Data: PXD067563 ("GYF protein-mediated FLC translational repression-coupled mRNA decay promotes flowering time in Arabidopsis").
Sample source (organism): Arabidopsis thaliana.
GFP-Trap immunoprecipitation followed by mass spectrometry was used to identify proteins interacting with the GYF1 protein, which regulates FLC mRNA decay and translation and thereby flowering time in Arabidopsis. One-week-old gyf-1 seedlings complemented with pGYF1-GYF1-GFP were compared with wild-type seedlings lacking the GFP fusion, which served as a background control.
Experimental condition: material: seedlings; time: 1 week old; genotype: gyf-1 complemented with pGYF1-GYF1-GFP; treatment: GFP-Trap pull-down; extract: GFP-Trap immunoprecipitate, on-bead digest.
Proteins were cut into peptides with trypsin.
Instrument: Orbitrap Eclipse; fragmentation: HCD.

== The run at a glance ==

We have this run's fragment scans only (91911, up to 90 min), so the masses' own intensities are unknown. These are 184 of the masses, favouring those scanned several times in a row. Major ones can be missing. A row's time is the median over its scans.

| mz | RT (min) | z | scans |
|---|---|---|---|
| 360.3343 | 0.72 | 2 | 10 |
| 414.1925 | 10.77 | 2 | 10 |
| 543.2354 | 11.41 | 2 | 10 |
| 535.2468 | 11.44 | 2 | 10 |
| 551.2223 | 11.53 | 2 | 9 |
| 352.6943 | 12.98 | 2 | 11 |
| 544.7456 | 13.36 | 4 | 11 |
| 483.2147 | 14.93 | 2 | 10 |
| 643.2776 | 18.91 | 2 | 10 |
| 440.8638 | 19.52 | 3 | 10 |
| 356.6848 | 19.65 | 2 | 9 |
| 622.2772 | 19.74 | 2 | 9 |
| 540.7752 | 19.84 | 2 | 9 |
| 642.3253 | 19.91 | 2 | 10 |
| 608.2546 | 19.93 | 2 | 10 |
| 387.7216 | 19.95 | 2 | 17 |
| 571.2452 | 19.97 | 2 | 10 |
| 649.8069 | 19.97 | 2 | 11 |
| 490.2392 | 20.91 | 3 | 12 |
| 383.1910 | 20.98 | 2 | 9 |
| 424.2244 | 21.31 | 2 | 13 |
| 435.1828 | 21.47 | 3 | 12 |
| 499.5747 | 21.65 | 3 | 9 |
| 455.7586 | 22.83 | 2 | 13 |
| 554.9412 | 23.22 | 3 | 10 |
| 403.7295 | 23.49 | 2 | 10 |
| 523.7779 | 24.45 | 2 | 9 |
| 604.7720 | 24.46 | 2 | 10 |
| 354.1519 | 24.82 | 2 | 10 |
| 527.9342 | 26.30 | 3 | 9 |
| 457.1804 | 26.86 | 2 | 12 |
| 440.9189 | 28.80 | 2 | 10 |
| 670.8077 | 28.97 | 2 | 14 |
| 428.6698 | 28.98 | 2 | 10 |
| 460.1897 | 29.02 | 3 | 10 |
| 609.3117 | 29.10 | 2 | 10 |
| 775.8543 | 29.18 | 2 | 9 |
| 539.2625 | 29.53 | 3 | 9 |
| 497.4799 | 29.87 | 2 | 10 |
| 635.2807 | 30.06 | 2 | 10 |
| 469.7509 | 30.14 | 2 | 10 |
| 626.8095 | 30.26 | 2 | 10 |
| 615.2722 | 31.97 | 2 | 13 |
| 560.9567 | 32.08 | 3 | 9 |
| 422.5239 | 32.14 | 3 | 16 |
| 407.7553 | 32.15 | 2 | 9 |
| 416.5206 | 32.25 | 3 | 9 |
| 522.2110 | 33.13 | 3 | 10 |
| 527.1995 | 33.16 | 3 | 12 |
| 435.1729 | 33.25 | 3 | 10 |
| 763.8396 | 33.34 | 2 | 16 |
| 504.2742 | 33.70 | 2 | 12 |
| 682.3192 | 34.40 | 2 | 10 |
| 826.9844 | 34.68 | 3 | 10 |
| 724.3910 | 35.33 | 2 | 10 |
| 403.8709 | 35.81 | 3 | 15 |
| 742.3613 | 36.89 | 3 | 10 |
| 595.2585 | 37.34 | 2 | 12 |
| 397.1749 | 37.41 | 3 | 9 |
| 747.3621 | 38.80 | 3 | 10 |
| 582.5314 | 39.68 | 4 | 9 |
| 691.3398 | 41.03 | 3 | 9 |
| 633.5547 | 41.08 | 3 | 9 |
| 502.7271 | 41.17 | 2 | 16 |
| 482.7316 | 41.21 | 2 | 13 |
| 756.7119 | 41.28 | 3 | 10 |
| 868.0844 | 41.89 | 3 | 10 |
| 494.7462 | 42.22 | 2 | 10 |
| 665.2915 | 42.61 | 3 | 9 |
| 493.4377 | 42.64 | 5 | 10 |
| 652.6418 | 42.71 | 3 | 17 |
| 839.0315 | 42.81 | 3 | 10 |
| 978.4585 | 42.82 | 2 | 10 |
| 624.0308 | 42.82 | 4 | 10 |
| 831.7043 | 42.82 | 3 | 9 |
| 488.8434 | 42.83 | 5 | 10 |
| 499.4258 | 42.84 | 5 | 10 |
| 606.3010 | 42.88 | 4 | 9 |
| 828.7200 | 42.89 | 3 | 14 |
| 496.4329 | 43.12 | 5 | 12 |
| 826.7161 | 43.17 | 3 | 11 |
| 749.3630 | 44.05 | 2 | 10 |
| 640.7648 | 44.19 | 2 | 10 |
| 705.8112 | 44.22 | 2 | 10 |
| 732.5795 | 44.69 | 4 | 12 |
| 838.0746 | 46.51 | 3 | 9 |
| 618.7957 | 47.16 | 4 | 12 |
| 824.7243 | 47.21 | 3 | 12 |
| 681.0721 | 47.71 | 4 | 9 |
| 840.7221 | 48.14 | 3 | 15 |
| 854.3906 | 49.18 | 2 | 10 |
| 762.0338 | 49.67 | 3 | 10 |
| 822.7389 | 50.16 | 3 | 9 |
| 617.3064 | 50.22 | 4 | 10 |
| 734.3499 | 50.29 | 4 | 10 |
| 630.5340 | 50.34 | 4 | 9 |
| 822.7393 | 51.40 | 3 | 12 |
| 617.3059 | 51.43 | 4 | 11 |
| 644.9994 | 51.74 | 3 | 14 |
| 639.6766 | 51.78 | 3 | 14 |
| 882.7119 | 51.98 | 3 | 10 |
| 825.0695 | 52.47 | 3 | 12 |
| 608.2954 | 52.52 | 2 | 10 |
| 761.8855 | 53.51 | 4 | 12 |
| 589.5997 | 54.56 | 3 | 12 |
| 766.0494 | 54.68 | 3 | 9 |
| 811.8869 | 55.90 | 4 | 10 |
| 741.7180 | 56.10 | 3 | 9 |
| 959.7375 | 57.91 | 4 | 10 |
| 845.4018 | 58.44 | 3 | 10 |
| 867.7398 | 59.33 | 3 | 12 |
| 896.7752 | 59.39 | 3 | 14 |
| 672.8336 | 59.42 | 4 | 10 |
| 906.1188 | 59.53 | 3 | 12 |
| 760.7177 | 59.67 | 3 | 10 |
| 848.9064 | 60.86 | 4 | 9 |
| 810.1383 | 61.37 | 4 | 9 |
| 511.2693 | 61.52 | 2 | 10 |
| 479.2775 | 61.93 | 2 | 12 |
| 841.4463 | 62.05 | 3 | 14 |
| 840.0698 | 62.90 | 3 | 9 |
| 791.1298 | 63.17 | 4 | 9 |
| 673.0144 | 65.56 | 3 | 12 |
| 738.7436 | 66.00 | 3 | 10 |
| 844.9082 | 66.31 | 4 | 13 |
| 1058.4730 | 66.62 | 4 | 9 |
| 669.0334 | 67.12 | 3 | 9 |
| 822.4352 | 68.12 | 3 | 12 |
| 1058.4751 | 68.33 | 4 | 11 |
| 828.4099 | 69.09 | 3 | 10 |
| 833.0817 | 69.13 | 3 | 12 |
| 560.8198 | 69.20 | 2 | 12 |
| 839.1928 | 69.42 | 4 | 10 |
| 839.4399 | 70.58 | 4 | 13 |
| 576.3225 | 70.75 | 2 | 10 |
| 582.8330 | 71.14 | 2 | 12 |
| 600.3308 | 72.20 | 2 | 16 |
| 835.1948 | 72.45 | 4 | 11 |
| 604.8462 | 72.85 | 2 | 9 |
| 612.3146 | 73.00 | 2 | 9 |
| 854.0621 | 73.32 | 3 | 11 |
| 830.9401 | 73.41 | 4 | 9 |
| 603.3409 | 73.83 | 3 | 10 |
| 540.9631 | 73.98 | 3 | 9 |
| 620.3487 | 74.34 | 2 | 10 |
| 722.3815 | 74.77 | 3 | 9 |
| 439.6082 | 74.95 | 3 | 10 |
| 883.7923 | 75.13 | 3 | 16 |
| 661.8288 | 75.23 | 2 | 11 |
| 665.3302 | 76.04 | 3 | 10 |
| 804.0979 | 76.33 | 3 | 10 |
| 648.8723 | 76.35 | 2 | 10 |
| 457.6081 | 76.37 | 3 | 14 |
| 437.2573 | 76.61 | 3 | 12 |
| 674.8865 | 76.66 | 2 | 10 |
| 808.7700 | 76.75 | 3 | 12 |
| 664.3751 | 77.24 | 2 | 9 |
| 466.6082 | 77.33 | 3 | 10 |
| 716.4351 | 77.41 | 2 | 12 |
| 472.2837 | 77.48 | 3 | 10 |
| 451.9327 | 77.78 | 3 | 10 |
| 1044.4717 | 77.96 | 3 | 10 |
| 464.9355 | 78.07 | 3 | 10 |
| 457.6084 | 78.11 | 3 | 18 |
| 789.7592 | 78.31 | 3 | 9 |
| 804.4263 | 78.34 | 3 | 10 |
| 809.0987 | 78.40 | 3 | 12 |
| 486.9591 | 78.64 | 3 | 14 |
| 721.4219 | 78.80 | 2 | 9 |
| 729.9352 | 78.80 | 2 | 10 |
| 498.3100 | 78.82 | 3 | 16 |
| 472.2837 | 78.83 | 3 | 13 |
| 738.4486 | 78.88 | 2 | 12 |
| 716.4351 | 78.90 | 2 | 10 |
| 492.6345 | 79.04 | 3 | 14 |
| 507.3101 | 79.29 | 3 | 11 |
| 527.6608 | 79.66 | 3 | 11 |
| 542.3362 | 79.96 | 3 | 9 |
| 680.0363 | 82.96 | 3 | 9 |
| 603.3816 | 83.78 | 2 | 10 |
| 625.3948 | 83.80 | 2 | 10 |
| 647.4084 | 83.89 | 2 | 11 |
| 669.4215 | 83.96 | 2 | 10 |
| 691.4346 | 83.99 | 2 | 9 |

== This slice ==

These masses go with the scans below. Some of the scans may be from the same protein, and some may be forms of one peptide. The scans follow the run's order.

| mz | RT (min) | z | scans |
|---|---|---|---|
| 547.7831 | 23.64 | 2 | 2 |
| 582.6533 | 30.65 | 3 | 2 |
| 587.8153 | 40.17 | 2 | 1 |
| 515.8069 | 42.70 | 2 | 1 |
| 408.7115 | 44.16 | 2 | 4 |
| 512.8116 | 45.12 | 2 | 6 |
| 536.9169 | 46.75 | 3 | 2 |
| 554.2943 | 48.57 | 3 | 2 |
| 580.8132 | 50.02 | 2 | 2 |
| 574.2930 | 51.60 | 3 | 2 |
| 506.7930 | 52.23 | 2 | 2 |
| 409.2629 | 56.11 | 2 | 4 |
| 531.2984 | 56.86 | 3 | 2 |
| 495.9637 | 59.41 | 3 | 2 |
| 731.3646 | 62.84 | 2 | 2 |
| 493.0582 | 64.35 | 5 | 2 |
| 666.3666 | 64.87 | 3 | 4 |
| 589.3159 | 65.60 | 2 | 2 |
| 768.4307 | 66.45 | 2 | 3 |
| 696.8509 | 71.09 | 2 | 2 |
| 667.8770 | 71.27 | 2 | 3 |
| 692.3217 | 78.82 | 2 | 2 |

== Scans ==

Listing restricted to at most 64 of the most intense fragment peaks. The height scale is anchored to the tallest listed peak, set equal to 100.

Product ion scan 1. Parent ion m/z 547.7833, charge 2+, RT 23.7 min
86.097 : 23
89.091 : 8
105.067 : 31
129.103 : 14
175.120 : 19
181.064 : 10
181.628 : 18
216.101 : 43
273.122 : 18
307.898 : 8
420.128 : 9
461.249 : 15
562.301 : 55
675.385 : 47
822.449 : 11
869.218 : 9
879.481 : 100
Fragment matches: {"y1 +R": 175.120, "y4 +AQS": 461.249, "y5 +T": 562.301, "y6 +I": 675.385, "y7 +F": 822.449, "y8 +G": 879.481, "b2 +SQ": 216.101, "b3 +G": 273.122, "imm(L/I)": 86.097}
Top hit: SQGFITAQSR
Conf.: 99%
Lower-ranked matches: nothing close

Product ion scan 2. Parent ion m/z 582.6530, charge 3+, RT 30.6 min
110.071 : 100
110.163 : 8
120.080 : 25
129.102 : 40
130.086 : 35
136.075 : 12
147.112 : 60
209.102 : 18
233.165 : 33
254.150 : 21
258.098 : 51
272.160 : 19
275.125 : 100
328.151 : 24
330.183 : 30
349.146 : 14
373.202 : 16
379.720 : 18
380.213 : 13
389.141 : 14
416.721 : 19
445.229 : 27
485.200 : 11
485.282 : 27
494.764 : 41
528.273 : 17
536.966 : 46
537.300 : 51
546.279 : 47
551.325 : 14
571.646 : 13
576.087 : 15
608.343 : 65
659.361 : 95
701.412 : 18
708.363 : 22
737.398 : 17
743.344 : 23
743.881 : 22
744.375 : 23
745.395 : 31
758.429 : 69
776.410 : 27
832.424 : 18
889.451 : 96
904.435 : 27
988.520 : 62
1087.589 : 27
Fragment matches: {"y1 +K": 147.112, "y6": 608.343, "y7 +H": 745.395, "y7^2": 373.202, "y8 +S": 832.424, "y8^2": 416.721, "y9 +G": 889.451, "y9^2": 445.229, "y10 +V": 988.520, "y10^2": 494.764, "y11 +V": 1087.589, "y16^3": 536.966, "b2 +HH": 275.125, "b5 +ASI": 546.279, "b6 +L": 659.361, "b6^2": 330.183, "b7 +V": 758.429, "b7^2": 379.720, "b14^2": 708.363, "b15^2 +A": 743.881, "y1-H2O": 129.102, "y1-NH3": 130.086, "b3-H2O": 328.151, "b5-H2O": 528.273, "HA internal": 209.102, "ASI-H2O internal": 254.150, "ASI internal": 272.160, "imm(H)": 110.071, "imm(Y)": 136.075, "y16^3+i": 537.300, "b15^2+i": 744.375}
Top hit: HHASILVVGSHGYGAIK
Conf.: 99%
Lower-ranked matches: nothing close

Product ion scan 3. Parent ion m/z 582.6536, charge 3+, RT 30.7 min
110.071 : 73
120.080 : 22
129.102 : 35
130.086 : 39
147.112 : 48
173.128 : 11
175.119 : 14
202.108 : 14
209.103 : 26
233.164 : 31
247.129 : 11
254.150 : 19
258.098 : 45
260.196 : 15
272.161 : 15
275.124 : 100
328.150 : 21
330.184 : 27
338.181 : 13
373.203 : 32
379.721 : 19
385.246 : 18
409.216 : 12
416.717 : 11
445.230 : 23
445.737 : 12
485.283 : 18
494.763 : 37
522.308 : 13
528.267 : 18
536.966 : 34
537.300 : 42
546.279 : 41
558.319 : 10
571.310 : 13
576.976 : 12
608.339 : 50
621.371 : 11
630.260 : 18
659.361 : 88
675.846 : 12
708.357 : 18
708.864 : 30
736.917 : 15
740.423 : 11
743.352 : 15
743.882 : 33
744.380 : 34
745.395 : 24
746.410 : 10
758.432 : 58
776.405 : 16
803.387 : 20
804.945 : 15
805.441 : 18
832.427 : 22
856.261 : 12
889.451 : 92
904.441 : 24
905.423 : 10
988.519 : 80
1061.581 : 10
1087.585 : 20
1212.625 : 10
The same precursor as scan 2 and at about the same time. The peaks in common include that scan's y8, y8^2, y9, y9^2, y10, y10^2, y11 and y16^3.
Fragment matches: {"y1 +K": 147.112, "y2 +I": 260.196, "y6": 608.339, "y7 +H": 745.395, "y7^2": 373.203, "y8 +S": 832.427, "y8^2": 416.717, "y9 +G": 889.451, "y9^2": 445.230, "y10 +V": 988.519, "y10^2": 494.763, "y11 +V": 1087.585, "y16^2": 804.945, "y16^3": 536.966, "b2 +HH": 275.124, "b5 +ASI": 546.279, "b6 +L": 659.361, "b6^2": 330.184, "b7 +V": 758.432, "b7^2": 379.721, "b14^2": 708.357, "b15^2 +A": 743.882, "y1-H2O": 129.102, "y1-NH3": 130.086, "b3-H2O": 328.150, "b5-H2O": 528.267, "b7-H2O": 740.423, "a2": 247.129, "parent-NH3^3": 576.976, "HA internal": 209.103, "ASI-H2O internal": 254.150, "ASI internal": 272.161, "ASIL internal": 385.246, "HASI internal": 409.216, "imm(H)": 110.071, "y16^3+i": 537.300, "b14^2+i": 708.864, "b15^2+i": 744.380, "y16^2+i": 805.441}
Top hit: HHASILVVGSHGYGAIK
Conf.: 99%
Lower-ranked matches: nothing close

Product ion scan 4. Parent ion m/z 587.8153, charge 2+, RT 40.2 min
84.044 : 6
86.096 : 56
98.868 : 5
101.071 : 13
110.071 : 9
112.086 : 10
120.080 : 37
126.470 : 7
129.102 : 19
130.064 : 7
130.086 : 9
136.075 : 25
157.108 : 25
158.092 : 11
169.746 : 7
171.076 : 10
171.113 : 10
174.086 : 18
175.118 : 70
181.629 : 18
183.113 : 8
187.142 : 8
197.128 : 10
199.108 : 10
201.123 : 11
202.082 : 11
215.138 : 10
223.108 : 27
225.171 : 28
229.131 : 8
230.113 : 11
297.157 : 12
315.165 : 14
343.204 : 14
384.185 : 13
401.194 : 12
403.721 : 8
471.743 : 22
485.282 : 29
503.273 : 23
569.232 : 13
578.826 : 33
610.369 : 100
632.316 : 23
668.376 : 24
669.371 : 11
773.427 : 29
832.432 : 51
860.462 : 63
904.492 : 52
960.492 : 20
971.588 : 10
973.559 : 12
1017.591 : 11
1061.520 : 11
Fragment matches: {"y1 +R": 175.118, "y3 +PA": 343.204, "y6 +PGL": 610.369, "y7 +Y": 773.427, "y8 +S": 860.462, "y9 +L": 973.559, "b2 +NS": 202.082, "b3 +L": 315.165, "b8": 832.432, "y1-H2O": 157.108, "y1-NH3": 158.092, "y2-NH3": 229.131, "b3-H2O": 297.157, "b4-H2O": 384.185, "a2": 174.086, "GL internal": 171.113, "SL-H2O internal": 183.113, "SL internal": 201.123, "imm(L/I)": 86.096, "imm(R-NH3)": 112.086, "imm(Y)": 136.075}
Top hit: NSLSYPGLPAR
Conf.: 99%
Lower-ranked matches: nothing close

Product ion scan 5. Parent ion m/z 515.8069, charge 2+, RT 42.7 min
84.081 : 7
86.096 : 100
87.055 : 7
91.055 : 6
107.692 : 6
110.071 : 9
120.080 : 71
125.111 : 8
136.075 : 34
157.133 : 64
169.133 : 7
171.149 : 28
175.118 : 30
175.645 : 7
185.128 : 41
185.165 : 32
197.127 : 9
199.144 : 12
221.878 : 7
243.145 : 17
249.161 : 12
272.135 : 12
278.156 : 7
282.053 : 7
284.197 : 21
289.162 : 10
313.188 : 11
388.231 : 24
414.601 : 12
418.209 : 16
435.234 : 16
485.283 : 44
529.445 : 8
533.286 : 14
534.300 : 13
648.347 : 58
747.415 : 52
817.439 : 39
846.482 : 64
Fragment matches: {"y1 +R": 175.118, "y3 +PY": 435.234, "y4 +V": 534.300, "y5 +N": 648.347, "y6 +V": 747.415, "y7 +V": 846.482, "b2 +AI": 185.128, "b3 +V": 284.197, "y3-NH3": 418.209, "a2": 157.133, "VP-CO internal": 169.133, "VV-CO internal": 171.149, "VP internal": 197.127, "VV internal": 199.144, "VVN internal": 313.188, "imm(L/I)": 86.096, "imm(N)": 87.055, "imm(Y)": 136.075}
Top hit: AIVVNVPYR
Conf.: 99%
Lower-ranked matches: nothing close

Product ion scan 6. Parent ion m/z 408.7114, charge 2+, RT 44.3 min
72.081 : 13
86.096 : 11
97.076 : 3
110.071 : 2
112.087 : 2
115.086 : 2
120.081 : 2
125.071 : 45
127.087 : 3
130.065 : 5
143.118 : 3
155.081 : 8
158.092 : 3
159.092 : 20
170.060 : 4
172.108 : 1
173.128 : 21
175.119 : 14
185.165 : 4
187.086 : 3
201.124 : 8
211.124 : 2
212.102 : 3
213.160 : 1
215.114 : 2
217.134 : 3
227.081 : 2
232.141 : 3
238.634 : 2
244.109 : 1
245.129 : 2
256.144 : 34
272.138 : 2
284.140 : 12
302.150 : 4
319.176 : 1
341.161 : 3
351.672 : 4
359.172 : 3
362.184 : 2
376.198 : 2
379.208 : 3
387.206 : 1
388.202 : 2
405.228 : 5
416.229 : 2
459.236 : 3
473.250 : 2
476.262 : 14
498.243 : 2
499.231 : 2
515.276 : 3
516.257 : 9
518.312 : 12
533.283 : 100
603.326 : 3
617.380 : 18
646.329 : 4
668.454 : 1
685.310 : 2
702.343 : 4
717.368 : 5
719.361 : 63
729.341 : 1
Fragment matches: {"y1 +R": 175.119, "y2 +G": 232.141, "y3 +F": 379.208, "y4 +P": 476.262, "y4^2": 238.634, "y5 +G": 533.283, "y6 +W": 719.361, "b2 +PW": 284.140, "b3 +G": 341.161, "y1-NH3": 158.092, "y2-NH3": 215.114, "y3-NH3": 362.184, "y4-NH3": 459.236, "y5-NH3": 516.257, "y6-NH3": 702.343, "y6-NH3^2": 351.672, "a2": 256.144, "GP-CO internal": 127.087, "GP internal": 155.081, "PF-CO internal": 217.134, "WG internal": 244.109, "PF internal": 245.129, "GPF internal": 302.150, "GPFG internal": 359.172, "imm(R-NH3)": 112.087, "imm(F)": 120.081, "imm(W)": 159.092}
Top hit: PWGPFGR
Conf.: 99%
Lower-ranked matches: nothing close

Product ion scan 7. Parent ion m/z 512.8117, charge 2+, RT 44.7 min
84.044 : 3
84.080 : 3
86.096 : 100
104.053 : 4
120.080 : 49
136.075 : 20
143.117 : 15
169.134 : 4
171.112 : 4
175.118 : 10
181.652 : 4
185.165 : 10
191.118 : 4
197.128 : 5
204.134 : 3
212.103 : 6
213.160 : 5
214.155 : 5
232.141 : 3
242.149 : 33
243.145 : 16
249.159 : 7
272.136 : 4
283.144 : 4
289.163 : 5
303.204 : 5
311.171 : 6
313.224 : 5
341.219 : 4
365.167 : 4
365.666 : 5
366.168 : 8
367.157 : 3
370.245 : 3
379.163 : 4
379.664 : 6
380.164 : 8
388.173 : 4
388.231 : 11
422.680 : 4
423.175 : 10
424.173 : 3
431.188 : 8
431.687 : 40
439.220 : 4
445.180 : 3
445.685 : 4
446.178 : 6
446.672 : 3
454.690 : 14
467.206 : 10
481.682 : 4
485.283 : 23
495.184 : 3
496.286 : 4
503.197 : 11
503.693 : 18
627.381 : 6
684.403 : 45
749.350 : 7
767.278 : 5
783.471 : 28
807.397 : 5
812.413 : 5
Fragment matches: {"y2 +GK": 204.134, "y3 +V": 303.204, "y6 +LPN": 627.381, "y7 +G": 684.403, "y8 +V": 783.471, "b3 +AGI": 242.149, "b4 +V": 341.219, "a3": 214.155, "a4": 313.224, "PNV internal": 311.171, "imm(K-NH3)": 84.080, "imm(L/I)": 86.096}
Top hit: AGIVGLPNVGK
Conf.: 98%
Lower-ranked matches: nothing close

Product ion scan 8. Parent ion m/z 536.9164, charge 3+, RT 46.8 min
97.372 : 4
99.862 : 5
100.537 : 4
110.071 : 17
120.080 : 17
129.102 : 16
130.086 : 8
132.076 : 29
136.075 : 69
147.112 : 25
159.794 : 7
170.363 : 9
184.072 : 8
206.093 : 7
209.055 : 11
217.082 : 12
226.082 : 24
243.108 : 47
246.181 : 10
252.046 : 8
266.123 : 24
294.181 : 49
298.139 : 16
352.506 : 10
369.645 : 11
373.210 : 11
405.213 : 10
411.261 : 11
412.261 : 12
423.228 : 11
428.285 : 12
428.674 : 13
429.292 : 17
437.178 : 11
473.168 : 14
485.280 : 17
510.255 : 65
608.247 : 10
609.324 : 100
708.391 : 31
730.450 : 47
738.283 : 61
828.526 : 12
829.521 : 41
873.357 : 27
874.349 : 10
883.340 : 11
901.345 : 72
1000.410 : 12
Fragment matches: {"y1 +K": 147.112, "y2 +F": 294.181, "y3 +E": 423.228, "y4 +S": 510.255, "y5 +V": 609.324, "y6 +V": 708.391, "b3 +AGH": 266.123, "b7": 738.283, "b7^2": 369.645, "b8 +Y": 901.345, "b9 +V": 1000.410, "y1-H2O": 129.102, "y1-NH3": 130.086, "y3-H2O": 405.213, "b8-H2O": 883.340, "a8": 873.357, "SE internal": 217.082, "PMED internal": 473.168, "imm(H)": 110.071, "imm(F)": 120.080, "imm(Y)": 136.075}
Top hit: AGHPMEDYVVSEFK
Conf.: 99%
Lower-ranked matches: nothing close

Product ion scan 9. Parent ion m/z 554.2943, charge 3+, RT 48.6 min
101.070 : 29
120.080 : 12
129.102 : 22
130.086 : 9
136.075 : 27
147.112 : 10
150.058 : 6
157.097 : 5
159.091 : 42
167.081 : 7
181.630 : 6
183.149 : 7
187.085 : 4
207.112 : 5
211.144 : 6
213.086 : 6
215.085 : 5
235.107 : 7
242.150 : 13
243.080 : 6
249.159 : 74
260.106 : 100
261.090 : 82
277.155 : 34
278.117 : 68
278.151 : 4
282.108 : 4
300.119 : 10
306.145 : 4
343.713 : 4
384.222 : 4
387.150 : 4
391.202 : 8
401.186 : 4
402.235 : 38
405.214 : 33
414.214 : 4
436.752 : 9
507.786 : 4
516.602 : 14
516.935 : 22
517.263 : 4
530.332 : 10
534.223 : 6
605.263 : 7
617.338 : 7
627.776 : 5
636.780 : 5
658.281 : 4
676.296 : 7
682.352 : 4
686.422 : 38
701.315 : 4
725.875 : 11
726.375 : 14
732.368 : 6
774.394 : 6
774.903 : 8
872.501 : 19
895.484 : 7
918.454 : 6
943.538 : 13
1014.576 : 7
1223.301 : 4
Fragment matches: {"y1 +K": 147.112, "y4 +PGT": 402.235, "y5 +K": 530.332, "y7 +GV": 686.422, "y7^2": 343.713, "y8 +W": 872.501, "y8^2": 436.752, "y9 +A": 943.538, "y10 +A": 1014.576, "y10^2": 507.786, "y13^2 +DSF": 682.352, "y14^2 +S": 725.875, "y15^2 +P": 774.394, "y15^3": 516.602, "b2 +LP": 211.144, "y1-H2O": 129.102, "y1-NH3": 130.086, "y4-H2O": 384.222, "a2": 183.149, "PSD-H2O internal": 282.108, "PSD internal": 300.119, "SFA internal": 306.145, "PSDS internal": 387.150, "AWGV internal": 414.214, "PSDSF internal": 534.223, "imm(F)": 120.080, "imm(W)": 159.091, "y15^3+i": 516.935, "y14^2+i": 726.375, "y15^2+i": 774.903}
Top hit: LPSDSFAAWGVKPGTK
Conf.: 99%
Lower-ranked matches: nothing close

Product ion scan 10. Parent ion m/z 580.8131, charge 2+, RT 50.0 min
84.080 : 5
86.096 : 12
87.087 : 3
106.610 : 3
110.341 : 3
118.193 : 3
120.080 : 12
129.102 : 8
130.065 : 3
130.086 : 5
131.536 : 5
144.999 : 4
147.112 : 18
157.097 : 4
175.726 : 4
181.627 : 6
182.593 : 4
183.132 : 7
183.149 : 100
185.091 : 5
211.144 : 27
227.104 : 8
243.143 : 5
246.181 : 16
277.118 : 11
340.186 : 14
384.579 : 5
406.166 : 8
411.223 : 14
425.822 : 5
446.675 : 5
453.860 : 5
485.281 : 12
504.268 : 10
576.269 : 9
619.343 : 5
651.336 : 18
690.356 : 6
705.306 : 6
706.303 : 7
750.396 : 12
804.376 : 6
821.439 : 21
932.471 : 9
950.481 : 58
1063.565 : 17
Fragment matches: {"y1 +K": 147.112, "y2 +V": 246.181, "y4 +EE": 504.268, "y5 +F": 651.336, "y6 +V": 750.396, "y7 +A": 821.439, "y8 +E": 950.481, "y9 +I": 1063.565, "b2 +PI": 211.144, "b3 +E": 340.186, "b4 +A": 411.223, "y1-H2O": 129.102, "y1-NH3": 130.086, "y8-H2O": 932.471, "a2": 183.149, "FE internal": 277.118, "imm(K-NH3)": 84.080, "imm(L/I)": 86.096, "imm(F)": 120.080}
Top hit: PIEAVFEEVK
Conf.: 99%
Lower-ranked matches: nothing close

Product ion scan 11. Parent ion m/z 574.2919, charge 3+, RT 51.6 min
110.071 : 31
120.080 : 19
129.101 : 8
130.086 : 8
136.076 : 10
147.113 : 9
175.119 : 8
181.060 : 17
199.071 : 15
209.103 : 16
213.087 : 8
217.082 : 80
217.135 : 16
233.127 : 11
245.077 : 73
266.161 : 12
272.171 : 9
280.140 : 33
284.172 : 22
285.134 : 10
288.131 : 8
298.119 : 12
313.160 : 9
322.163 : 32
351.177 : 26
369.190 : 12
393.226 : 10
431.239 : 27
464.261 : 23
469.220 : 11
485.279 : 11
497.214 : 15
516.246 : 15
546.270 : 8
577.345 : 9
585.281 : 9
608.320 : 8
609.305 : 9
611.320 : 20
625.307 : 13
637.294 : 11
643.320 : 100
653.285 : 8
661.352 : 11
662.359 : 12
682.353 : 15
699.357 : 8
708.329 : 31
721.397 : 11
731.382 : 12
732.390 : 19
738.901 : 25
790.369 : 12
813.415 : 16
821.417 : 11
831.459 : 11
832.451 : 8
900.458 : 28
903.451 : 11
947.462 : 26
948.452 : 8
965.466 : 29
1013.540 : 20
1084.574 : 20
Fragment matches: {"y1 +K": 147.113, "y2 +H": 284.172, "y3 +F": 431.239, "y4 +D": 546.270, "y5 +P": 643.320, "y5^2": 322.163, "y8 +SGL": 900.458, "y9 +L": 1013.540, "y10 +A": 1084.574, "y11^2 +H": 611.320, "y13^2 +AA": 682.353, "y14^2 +I": 738.901, "b2 +DE": 245.077, "b6": 637.294, "b7 +A": 708.329, "b8 +L": 821.417, "b10 +SG": 965.466, "y1-H2O": 129.101, "y1-NH3": 130.086, "y2-H2O": 266.161, "y5-H2O": 625.307, "y5-H2O^2": 313.160, "b10-H2O": 947.462, "a2": 217.082, "AH internal": 209.103, "PD internal": 213.087, "AAH internal": 280.140, "FH internal": 285.134, "AAHA internal": 351.177, "IAAH internal": 393.226, "PDFH internal": 497.214, "imm(H)": 110.071, "imm(F)": 120.080}
Top hit: DEIAAHALSGLPDFHK
Conf.: 99%
Lower-ranked matches: nothing close

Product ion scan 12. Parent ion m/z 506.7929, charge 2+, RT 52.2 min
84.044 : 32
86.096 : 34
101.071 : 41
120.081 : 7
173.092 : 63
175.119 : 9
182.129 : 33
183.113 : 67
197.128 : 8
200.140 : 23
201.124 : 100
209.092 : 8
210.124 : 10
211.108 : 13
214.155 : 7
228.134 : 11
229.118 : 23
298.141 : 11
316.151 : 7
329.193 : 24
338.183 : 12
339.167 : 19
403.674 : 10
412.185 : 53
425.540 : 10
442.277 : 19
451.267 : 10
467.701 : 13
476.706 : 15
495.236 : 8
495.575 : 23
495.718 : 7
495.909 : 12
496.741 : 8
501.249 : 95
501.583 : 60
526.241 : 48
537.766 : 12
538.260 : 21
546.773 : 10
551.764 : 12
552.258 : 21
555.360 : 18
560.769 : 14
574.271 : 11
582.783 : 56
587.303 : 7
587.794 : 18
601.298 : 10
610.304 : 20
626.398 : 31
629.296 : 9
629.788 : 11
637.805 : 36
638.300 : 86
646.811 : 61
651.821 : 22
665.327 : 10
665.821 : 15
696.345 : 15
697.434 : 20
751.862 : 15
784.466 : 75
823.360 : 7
Fragment matches: {"y1 +R": 175.119, "y3 +GP": 329.193, "y4 +L": 442.277, "y5 +L": 555.360, "y6 +A": 626.398, "y7 +A": 697.434, "y8 +S": 784.466, "b2 +DL": 229.118, "b3 +S": 316.151, "b2-H2O": 211.108, "b3-H2O": 298.141, "a2": 201.124, "imm(L/I)": 86.096}
Top hit: DLSAALLGPR
Conf.: 99%
Lower-ranked matches: nothing close

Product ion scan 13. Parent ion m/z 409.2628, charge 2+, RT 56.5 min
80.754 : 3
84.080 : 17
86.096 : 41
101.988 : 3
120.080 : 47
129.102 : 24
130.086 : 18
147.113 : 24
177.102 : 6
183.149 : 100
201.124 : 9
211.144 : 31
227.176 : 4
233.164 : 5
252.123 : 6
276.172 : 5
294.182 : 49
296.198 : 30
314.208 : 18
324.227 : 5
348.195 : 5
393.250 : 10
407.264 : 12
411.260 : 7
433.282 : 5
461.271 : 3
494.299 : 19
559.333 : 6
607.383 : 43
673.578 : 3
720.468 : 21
Fragment matches: {"y1 +K": 147.113, "y2 +F": 294.182, "y3 +L": 407.264, "y4 +S": 494.299, "y5 +I": 607.383, "y6 +I": 720.468, "b2 +PI": 211.144, "b3 +I": 324.227, "b4 +S": 411.260, "y1-H2O": 129.102, "y1-NH3": 130.086, "y2-H2O": 276.172, "b4-H2O": 393.250, "a2": 183.149, "IS internal": 201.124, "II internal": 227.176, "IIS-H2O internal": 296.198, "IIS internal": 314.208, "imm(K-NH3)": 84.080, "imm(L/I)": 86.096, "imm(F)": 120.080}
Top hit: PIISLFK
Conf.: 99%
Lower-ranked matches: nothing close

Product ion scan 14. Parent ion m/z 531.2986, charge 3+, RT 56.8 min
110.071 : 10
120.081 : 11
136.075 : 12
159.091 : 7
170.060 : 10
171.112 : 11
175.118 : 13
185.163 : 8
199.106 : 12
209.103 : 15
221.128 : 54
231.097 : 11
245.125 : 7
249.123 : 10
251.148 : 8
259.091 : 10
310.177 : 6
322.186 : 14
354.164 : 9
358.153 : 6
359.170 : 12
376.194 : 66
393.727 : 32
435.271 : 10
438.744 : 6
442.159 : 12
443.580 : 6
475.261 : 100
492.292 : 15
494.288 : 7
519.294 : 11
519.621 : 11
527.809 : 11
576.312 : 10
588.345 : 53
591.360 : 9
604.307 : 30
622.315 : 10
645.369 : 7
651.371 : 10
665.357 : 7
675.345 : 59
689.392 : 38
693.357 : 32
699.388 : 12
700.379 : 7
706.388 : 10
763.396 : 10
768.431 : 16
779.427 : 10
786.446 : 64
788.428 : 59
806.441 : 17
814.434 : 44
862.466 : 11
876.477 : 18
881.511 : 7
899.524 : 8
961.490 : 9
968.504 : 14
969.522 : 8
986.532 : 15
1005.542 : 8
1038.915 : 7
Fragment matches: {"y1 +R": 175.118, "y3 +NS": 376.194, "y4 +V": 475.261, "y5 +L": 588.345, "y6 +T": 689.392, "y7 +P": 786.446, "y7^2": 393.727, "y8 +L": 899.524, "b2 +EE": 259.091, "b5 +LLH": 622.315, "b6 +A": 693.357, "b7 +L": 806.441, "y2-NH3": 245.125, "y3-NH3": 359.170, "y7-H2O": 768.431, "y8-H2O": 881.511, "b3-H2O": 354.164, "b5-H2O": 604.307, "b6-H2O": 675.345, "b7-H2O": 788.428, "b9-H2O": 986.532, "b13-H2O^2": 700.379, "a2": 231.097, "a6": 665.357, "PT-CO internal": 171.112, "PT internal": 199.106, "HA internal": 209.103, "LH internal": 251.148, "LHA internal": 322.186, "LLHA internal": 435.271, "imm(H)": 110.071}
Top hit: EELLHALPTLVNSR
Conf.: 99%
Lower-ranked matches: nothing close

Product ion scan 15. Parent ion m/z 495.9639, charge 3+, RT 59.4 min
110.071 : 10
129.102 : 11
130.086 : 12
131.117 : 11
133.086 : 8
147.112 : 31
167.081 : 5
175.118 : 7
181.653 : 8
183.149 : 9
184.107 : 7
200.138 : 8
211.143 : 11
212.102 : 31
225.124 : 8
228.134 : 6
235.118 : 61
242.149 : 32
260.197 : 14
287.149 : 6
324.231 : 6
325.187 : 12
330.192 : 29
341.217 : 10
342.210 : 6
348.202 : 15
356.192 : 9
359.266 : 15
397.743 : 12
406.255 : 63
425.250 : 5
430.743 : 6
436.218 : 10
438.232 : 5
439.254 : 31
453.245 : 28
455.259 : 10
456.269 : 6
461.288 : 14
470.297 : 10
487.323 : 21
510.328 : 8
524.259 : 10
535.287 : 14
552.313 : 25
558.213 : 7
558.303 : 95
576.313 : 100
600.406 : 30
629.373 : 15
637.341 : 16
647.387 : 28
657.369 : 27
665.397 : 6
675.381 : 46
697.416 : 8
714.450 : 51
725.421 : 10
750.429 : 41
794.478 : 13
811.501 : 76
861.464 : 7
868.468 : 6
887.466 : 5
Fragment matches: {"y1 +K": 147.112, "y2 +I": 260.197, "y3 +V": 359.266, "y4 +Q": 487.323, "y5 +L": 600.406, "y6 +N": 714.450, "y7 +P": 811.501, "y7^2": 406.255, "b2 +HP": 235.118, "b3 +L": 348.202, "b4 +I": 461.288, "b5 +D": 576.313, "b6 +V": 675.381, "y1-H2O": 129.102, "y1-NH3": 130.086, "y4-NH3": 470.297, "y6-NH3": 697.416, "y7-NH3": 794.478, "y7-NH3^2": 397.743, "b3-H2O": 330.192, "b5-H2O": 558.303, "b6-H2O": 657.369, "b8-H2O": 868.468, "a6": 647.387, "PL-CO internal": 183.149, "PN-CO internal": 184.107, "NL-CO internal": 200.138, "PL internal": 211.143, "PN internal": 212.102, "NL internal": 228.134, "LQ internal": 242.149, "PNL internal": 325.187, "LQV internal": 341.217, "NLQ internal": 356.192, "PLID internal": 439.254, "PNLQ internal": 453.245, "NLQV internal": 455.259, "PNLQV internal": 552.313, "PNLQVI internal": 665.397, "imm(H)": 110.071}
Top hit: HPLIDVPNLQVIK
Conf.: 99%
Lower-ranked matches: nothing close

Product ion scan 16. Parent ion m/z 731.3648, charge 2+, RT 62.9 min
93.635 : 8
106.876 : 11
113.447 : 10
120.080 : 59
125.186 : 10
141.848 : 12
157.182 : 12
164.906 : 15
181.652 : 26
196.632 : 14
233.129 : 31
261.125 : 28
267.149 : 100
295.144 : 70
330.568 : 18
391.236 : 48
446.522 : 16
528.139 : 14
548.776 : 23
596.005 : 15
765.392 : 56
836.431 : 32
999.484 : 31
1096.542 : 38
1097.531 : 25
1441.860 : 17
Fragment matches: {"y3 +PFK": 391.236, "y6 +PNY": 765.392, "y7 +A": 836.431, "y8 +Y": 999.484, "y9 +P": 1096.542, "y9^2": 548.776, "b2 +FF": 295.144, "a2": 267.149, "PY-CO internal": 233.129, "PY internal": 261.125, "imm(F)": 120.080}
Top hit: FFAPYAPNYPFK
Conf.: 99%
Lower-ranked matches: nothing close

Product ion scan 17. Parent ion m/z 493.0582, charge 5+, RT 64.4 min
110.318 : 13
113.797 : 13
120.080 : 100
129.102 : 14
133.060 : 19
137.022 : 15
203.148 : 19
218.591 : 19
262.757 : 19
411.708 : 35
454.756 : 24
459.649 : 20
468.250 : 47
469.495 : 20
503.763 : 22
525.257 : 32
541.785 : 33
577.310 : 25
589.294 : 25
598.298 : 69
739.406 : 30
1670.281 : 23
Fragment matches: {"y7": 739.406, "y11^2": 598.298, "b8^2": 411.708, "b9^2 +L": 468.250, "b10^2 +F": 541.785, "b11^2 +A": 577.310, "y1-H2O": 129.102, "y11-H2O^2": 589.294, "imm(F)": 120.080}
Top hit: KVDGHDLGLFAIFDGHLGHDVAK
Conf.: 90%
Lower-ranked matches: nothing close

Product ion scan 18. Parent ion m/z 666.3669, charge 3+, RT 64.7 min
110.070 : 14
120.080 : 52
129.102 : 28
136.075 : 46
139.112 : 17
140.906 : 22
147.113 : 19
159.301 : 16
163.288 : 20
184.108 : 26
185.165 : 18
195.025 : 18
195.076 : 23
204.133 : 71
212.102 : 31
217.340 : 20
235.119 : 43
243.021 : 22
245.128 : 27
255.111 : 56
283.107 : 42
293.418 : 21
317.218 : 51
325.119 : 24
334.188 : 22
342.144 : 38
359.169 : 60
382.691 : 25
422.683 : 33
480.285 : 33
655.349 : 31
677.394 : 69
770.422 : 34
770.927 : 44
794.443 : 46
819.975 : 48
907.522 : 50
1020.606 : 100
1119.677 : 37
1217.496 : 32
Fragment matches: {"y1 +K": 147.113, "y2 +G": 204.133, "y3 +L": 317.218, "y4 +Y": 480.285, "y7 +SQV": 794.443, "y8 +L": 907.522, "y9 +L": 1020.606, "y10 +V": 1119.677, "y12^2 +PH": 677.394, "y14^2 +GE": 770.422, "y15^2 +V": 819.975, "b2 +NP": 212.102, "b3 +F": 359.169, "y1-H2O": 129.102, "b2-NH3": 195.076, "b3-NH3": 342.144, "a2": 184.108, "PH internal": 235.119, "PF internal": 245.128, "PHV internal": 334.188, "imm(H)": 110.070, "imm(F)": 120.080, "imm(Y)": 136.075, "y14^2+i": 770.927}
Top hit: NPFVGEPHVLLSQVYLGK
Conf.: 99%
Lower-ranked matches: nothing close

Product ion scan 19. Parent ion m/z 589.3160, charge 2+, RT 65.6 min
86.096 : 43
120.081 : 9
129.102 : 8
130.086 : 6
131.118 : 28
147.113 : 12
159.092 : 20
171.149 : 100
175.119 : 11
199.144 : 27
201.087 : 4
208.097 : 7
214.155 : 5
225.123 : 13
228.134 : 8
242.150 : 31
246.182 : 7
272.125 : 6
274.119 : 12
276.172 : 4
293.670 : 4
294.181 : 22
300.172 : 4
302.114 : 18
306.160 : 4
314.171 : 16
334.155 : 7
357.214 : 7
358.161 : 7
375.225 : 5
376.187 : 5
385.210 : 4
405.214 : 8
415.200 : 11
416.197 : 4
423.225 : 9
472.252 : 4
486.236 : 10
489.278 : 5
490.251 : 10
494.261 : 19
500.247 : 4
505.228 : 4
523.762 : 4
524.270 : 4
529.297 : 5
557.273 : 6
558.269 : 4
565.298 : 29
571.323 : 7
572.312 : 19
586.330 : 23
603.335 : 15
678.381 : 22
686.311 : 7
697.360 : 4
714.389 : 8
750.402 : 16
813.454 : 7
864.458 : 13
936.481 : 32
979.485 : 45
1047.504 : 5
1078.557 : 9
Fragment matches: {"y1 +K": 147.113, "y2 +F": 294.181, "y3 +E": 423.225, "y4 +A": 494.261, "y5 +A": 565.298, "y6 +L": 678.381, "y7 +W": 864.458, "y8 +D": 979.485, "y8^2": 490.251, "y9 +V": 1078.557, "b2 +VV": 199.144, "b3 +D": 314.171, "b4 +W": 500.247, "y1-H2O": 129.102, "y1-NH3": 130.086, "y2-H2O": 276.172, "y3-H2O": 405.214, "a2": 171.149, "a4": 472.252, "AE internal": 201.087, "AAE internal": 272.125, "DW-CO internal": 274.119, "WL internal": 300.172, "DW internal": 302.114, "LAAE internal": 385.210, "DWL internal": 415.200, "DWLA internal": 486.236, "imm(L/I)": 86.096, "imm(F)": 120.081, "imm(W)": 159.092}
Top hit: VVDWLAAEFK
Conf.: 99%
Lower-ranked matches: nothing close

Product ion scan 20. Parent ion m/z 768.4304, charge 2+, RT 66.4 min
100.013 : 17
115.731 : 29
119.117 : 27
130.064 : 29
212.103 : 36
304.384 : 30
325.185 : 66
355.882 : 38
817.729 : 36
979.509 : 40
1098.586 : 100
Fragment matches: {"y10": 1098.586, "b2 +NP": 212.103, "b3 +L": 325.185}
Top hit: NPLLPSIQQLADAR
Conf.: 60%
Lower-ranked matches: nothing close

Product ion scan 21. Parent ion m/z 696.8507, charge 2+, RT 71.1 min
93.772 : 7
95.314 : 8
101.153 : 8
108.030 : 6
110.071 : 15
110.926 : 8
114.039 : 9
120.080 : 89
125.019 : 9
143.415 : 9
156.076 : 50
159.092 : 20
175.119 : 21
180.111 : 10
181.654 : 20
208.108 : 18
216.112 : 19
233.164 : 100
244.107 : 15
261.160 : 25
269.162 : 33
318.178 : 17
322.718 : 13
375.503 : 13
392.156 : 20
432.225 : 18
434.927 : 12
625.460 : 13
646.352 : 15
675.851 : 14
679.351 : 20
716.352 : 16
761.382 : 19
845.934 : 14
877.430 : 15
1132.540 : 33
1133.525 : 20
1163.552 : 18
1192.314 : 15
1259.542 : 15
Fragment matches: {"y1 +H": 156.076, "y2 +L": 269.162, "y3 +Y": 432.225, "y5 +TL": 646.352, "y6 +D": 761.382, "y9 +GWQ": 1132.540, "b2 +FL": 261.160, "b3 +G": 318.178, "a2": 233.164, "GW-CO internal": 216.112, "GW internal": 244.107, "imm(H)": 110.071, "imm(F)": 120.080, "imm(W)": 159.092}
Top hit: FLGWQDTLYLH
Conf.: 99%
Lower-ranked matches: nothing close

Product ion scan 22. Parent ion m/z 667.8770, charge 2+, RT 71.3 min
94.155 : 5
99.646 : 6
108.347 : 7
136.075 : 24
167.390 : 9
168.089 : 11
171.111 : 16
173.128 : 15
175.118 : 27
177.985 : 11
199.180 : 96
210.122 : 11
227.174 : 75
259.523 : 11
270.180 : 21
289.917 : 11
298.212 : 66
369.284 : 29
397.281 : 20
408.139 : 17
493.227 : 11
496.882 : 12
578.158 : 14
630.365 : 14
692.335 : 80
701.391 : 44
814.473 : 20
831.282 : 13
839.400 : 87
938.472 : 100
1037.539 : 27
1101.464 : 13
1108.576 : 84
Fragment matches: {"y1 +R": 175.118, "y6": 692.335, "y7 +F": 839.400, "y8 +V": 938.472, "y9 +V": 1037.539, "y10 +A": 1108.576, "b2 +LI": 227.174, "b3 +A": 298.212, "b4 +V": 397.281, "a2": 199.180, "a4": 369.284, "AV internal": 171.111, "AVV internal": 270.180}
Top hit: LIAVVFPSFGER
Conf.: 99%
Lower-ranked matches: nothing close

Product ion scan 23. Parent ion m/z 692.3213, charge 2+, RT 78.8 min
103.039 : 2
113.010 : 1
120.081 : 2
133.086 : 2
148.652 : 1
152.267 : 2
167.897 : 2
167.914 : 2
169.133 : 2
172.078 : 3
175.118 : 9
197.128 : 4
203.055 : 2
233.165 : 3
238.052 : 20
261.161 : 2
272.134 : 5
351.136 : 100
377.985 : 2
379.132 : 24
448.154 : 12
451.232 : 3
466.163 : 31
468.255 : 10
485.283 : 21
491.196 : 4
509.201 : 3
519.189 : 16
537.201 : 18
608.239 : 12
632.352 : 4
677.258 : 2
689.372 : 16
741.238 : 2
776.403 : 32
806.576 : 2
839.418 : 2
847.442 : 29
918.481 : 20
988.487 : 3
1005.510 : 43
Fragment matches: no assignments
Top hit: none found

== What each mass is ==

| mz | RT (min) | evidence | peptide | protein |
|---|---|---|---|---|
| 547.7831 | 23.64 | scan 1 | SQGFITAQSR | PME31 |
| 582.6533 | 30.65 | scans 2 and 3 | HHASILVVGSHGYGAIK | UspA domain-containing protein (A0A5S9X7V0) |
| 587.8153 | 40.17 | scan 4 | NSLSYPGLPAR | Uncharacterized protein (A0A654G3Z0) |
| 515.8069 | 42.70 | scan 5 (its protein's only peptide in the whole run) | AIVVNVPYR | RPS7A (rests on one peptide) |
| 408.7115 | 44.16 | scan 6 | PWGPFGR | PME31 |
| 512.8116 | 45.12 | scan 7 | AGIVGLPNVGK | ENGD-2 |
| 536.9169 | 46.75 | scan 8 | AGHPMEDYVVSEFK | PPC3-1.2 |
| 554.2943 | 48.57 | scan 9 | LPSDSFAAWGVKPGTK | Uncharacterized protein (A0A654G3Z0) |
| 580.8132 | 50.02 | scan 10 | PIEAVFEEVK | UMK3 |
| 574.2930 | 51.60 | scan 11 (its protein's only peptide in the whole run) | DEIAAHALSGLPDFHK | SSU2 (rests on one peptide) |
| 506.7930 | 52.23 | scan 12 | DLSAALLGPR | PRXIIF |
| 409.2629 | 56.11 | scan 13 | PIISLFK | MDAR2 |
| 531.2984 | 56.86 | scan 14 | EELLHALPTLVNSR | At2g37500 |
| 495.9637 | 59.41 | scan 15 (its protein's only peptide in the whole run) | HPLIDVPNLQVIK | RPS10C (or a close relative) (rests on one peptide) |
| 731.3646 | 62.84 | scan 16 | FFAPYAPNYPFK | UspA domain-containing protein (A0A5S9X7V0) |
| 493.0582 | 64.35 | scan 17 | KVDGHDLGLFAIFDGHLGHDVAK | PPC3-1.2 |
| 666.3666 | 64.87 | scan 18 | NPFVGEPHVLLSQVYLGK | Serine/threonine-protein phosphatase (A0A7G2EP35) |
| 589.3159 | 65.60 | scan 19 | VVDWLAAEFK | HSP70-6 |
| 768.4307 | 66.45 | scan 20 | NPLLPSIQQLADAR (uncertain) | HDA14, if the peptide is right |
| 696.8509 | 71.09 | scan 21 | FLGWQDTLYLH | PME31 |
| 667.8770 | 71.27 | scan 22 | LIAVVFPSFGER | OASC (or a close relative) |
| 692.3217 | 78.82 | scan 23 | unlabelled | - |

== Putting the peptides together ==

- Scans 1, 6 and 21: 3 peptides of Pectinesterase 31 (PME31, Q9LVQ0). These scans cover residues 139-149, 184-193 and 223-229 of its 317 residues.
- Scans 2, 3 and 16: 2 peptides of UspA domain-containing protein (C24_LOCUS11137, A0A5S9X7V0). These scans cover residues 31-42 and 151-167 of its 196 residues.
- Scans 4 and 9: 2 peptides of Uncharacterized protein (At5g24460, A0A654G3Z0). These scans cover residues 102-117 and 229-239 of its 300 residues.
- Scans 8 and 17: 2 peptides of Probable protein phosphatase 2C 20 (PPC3-1.2, Q9SIU8). These scans cover residues 41-77 of its 290 residues.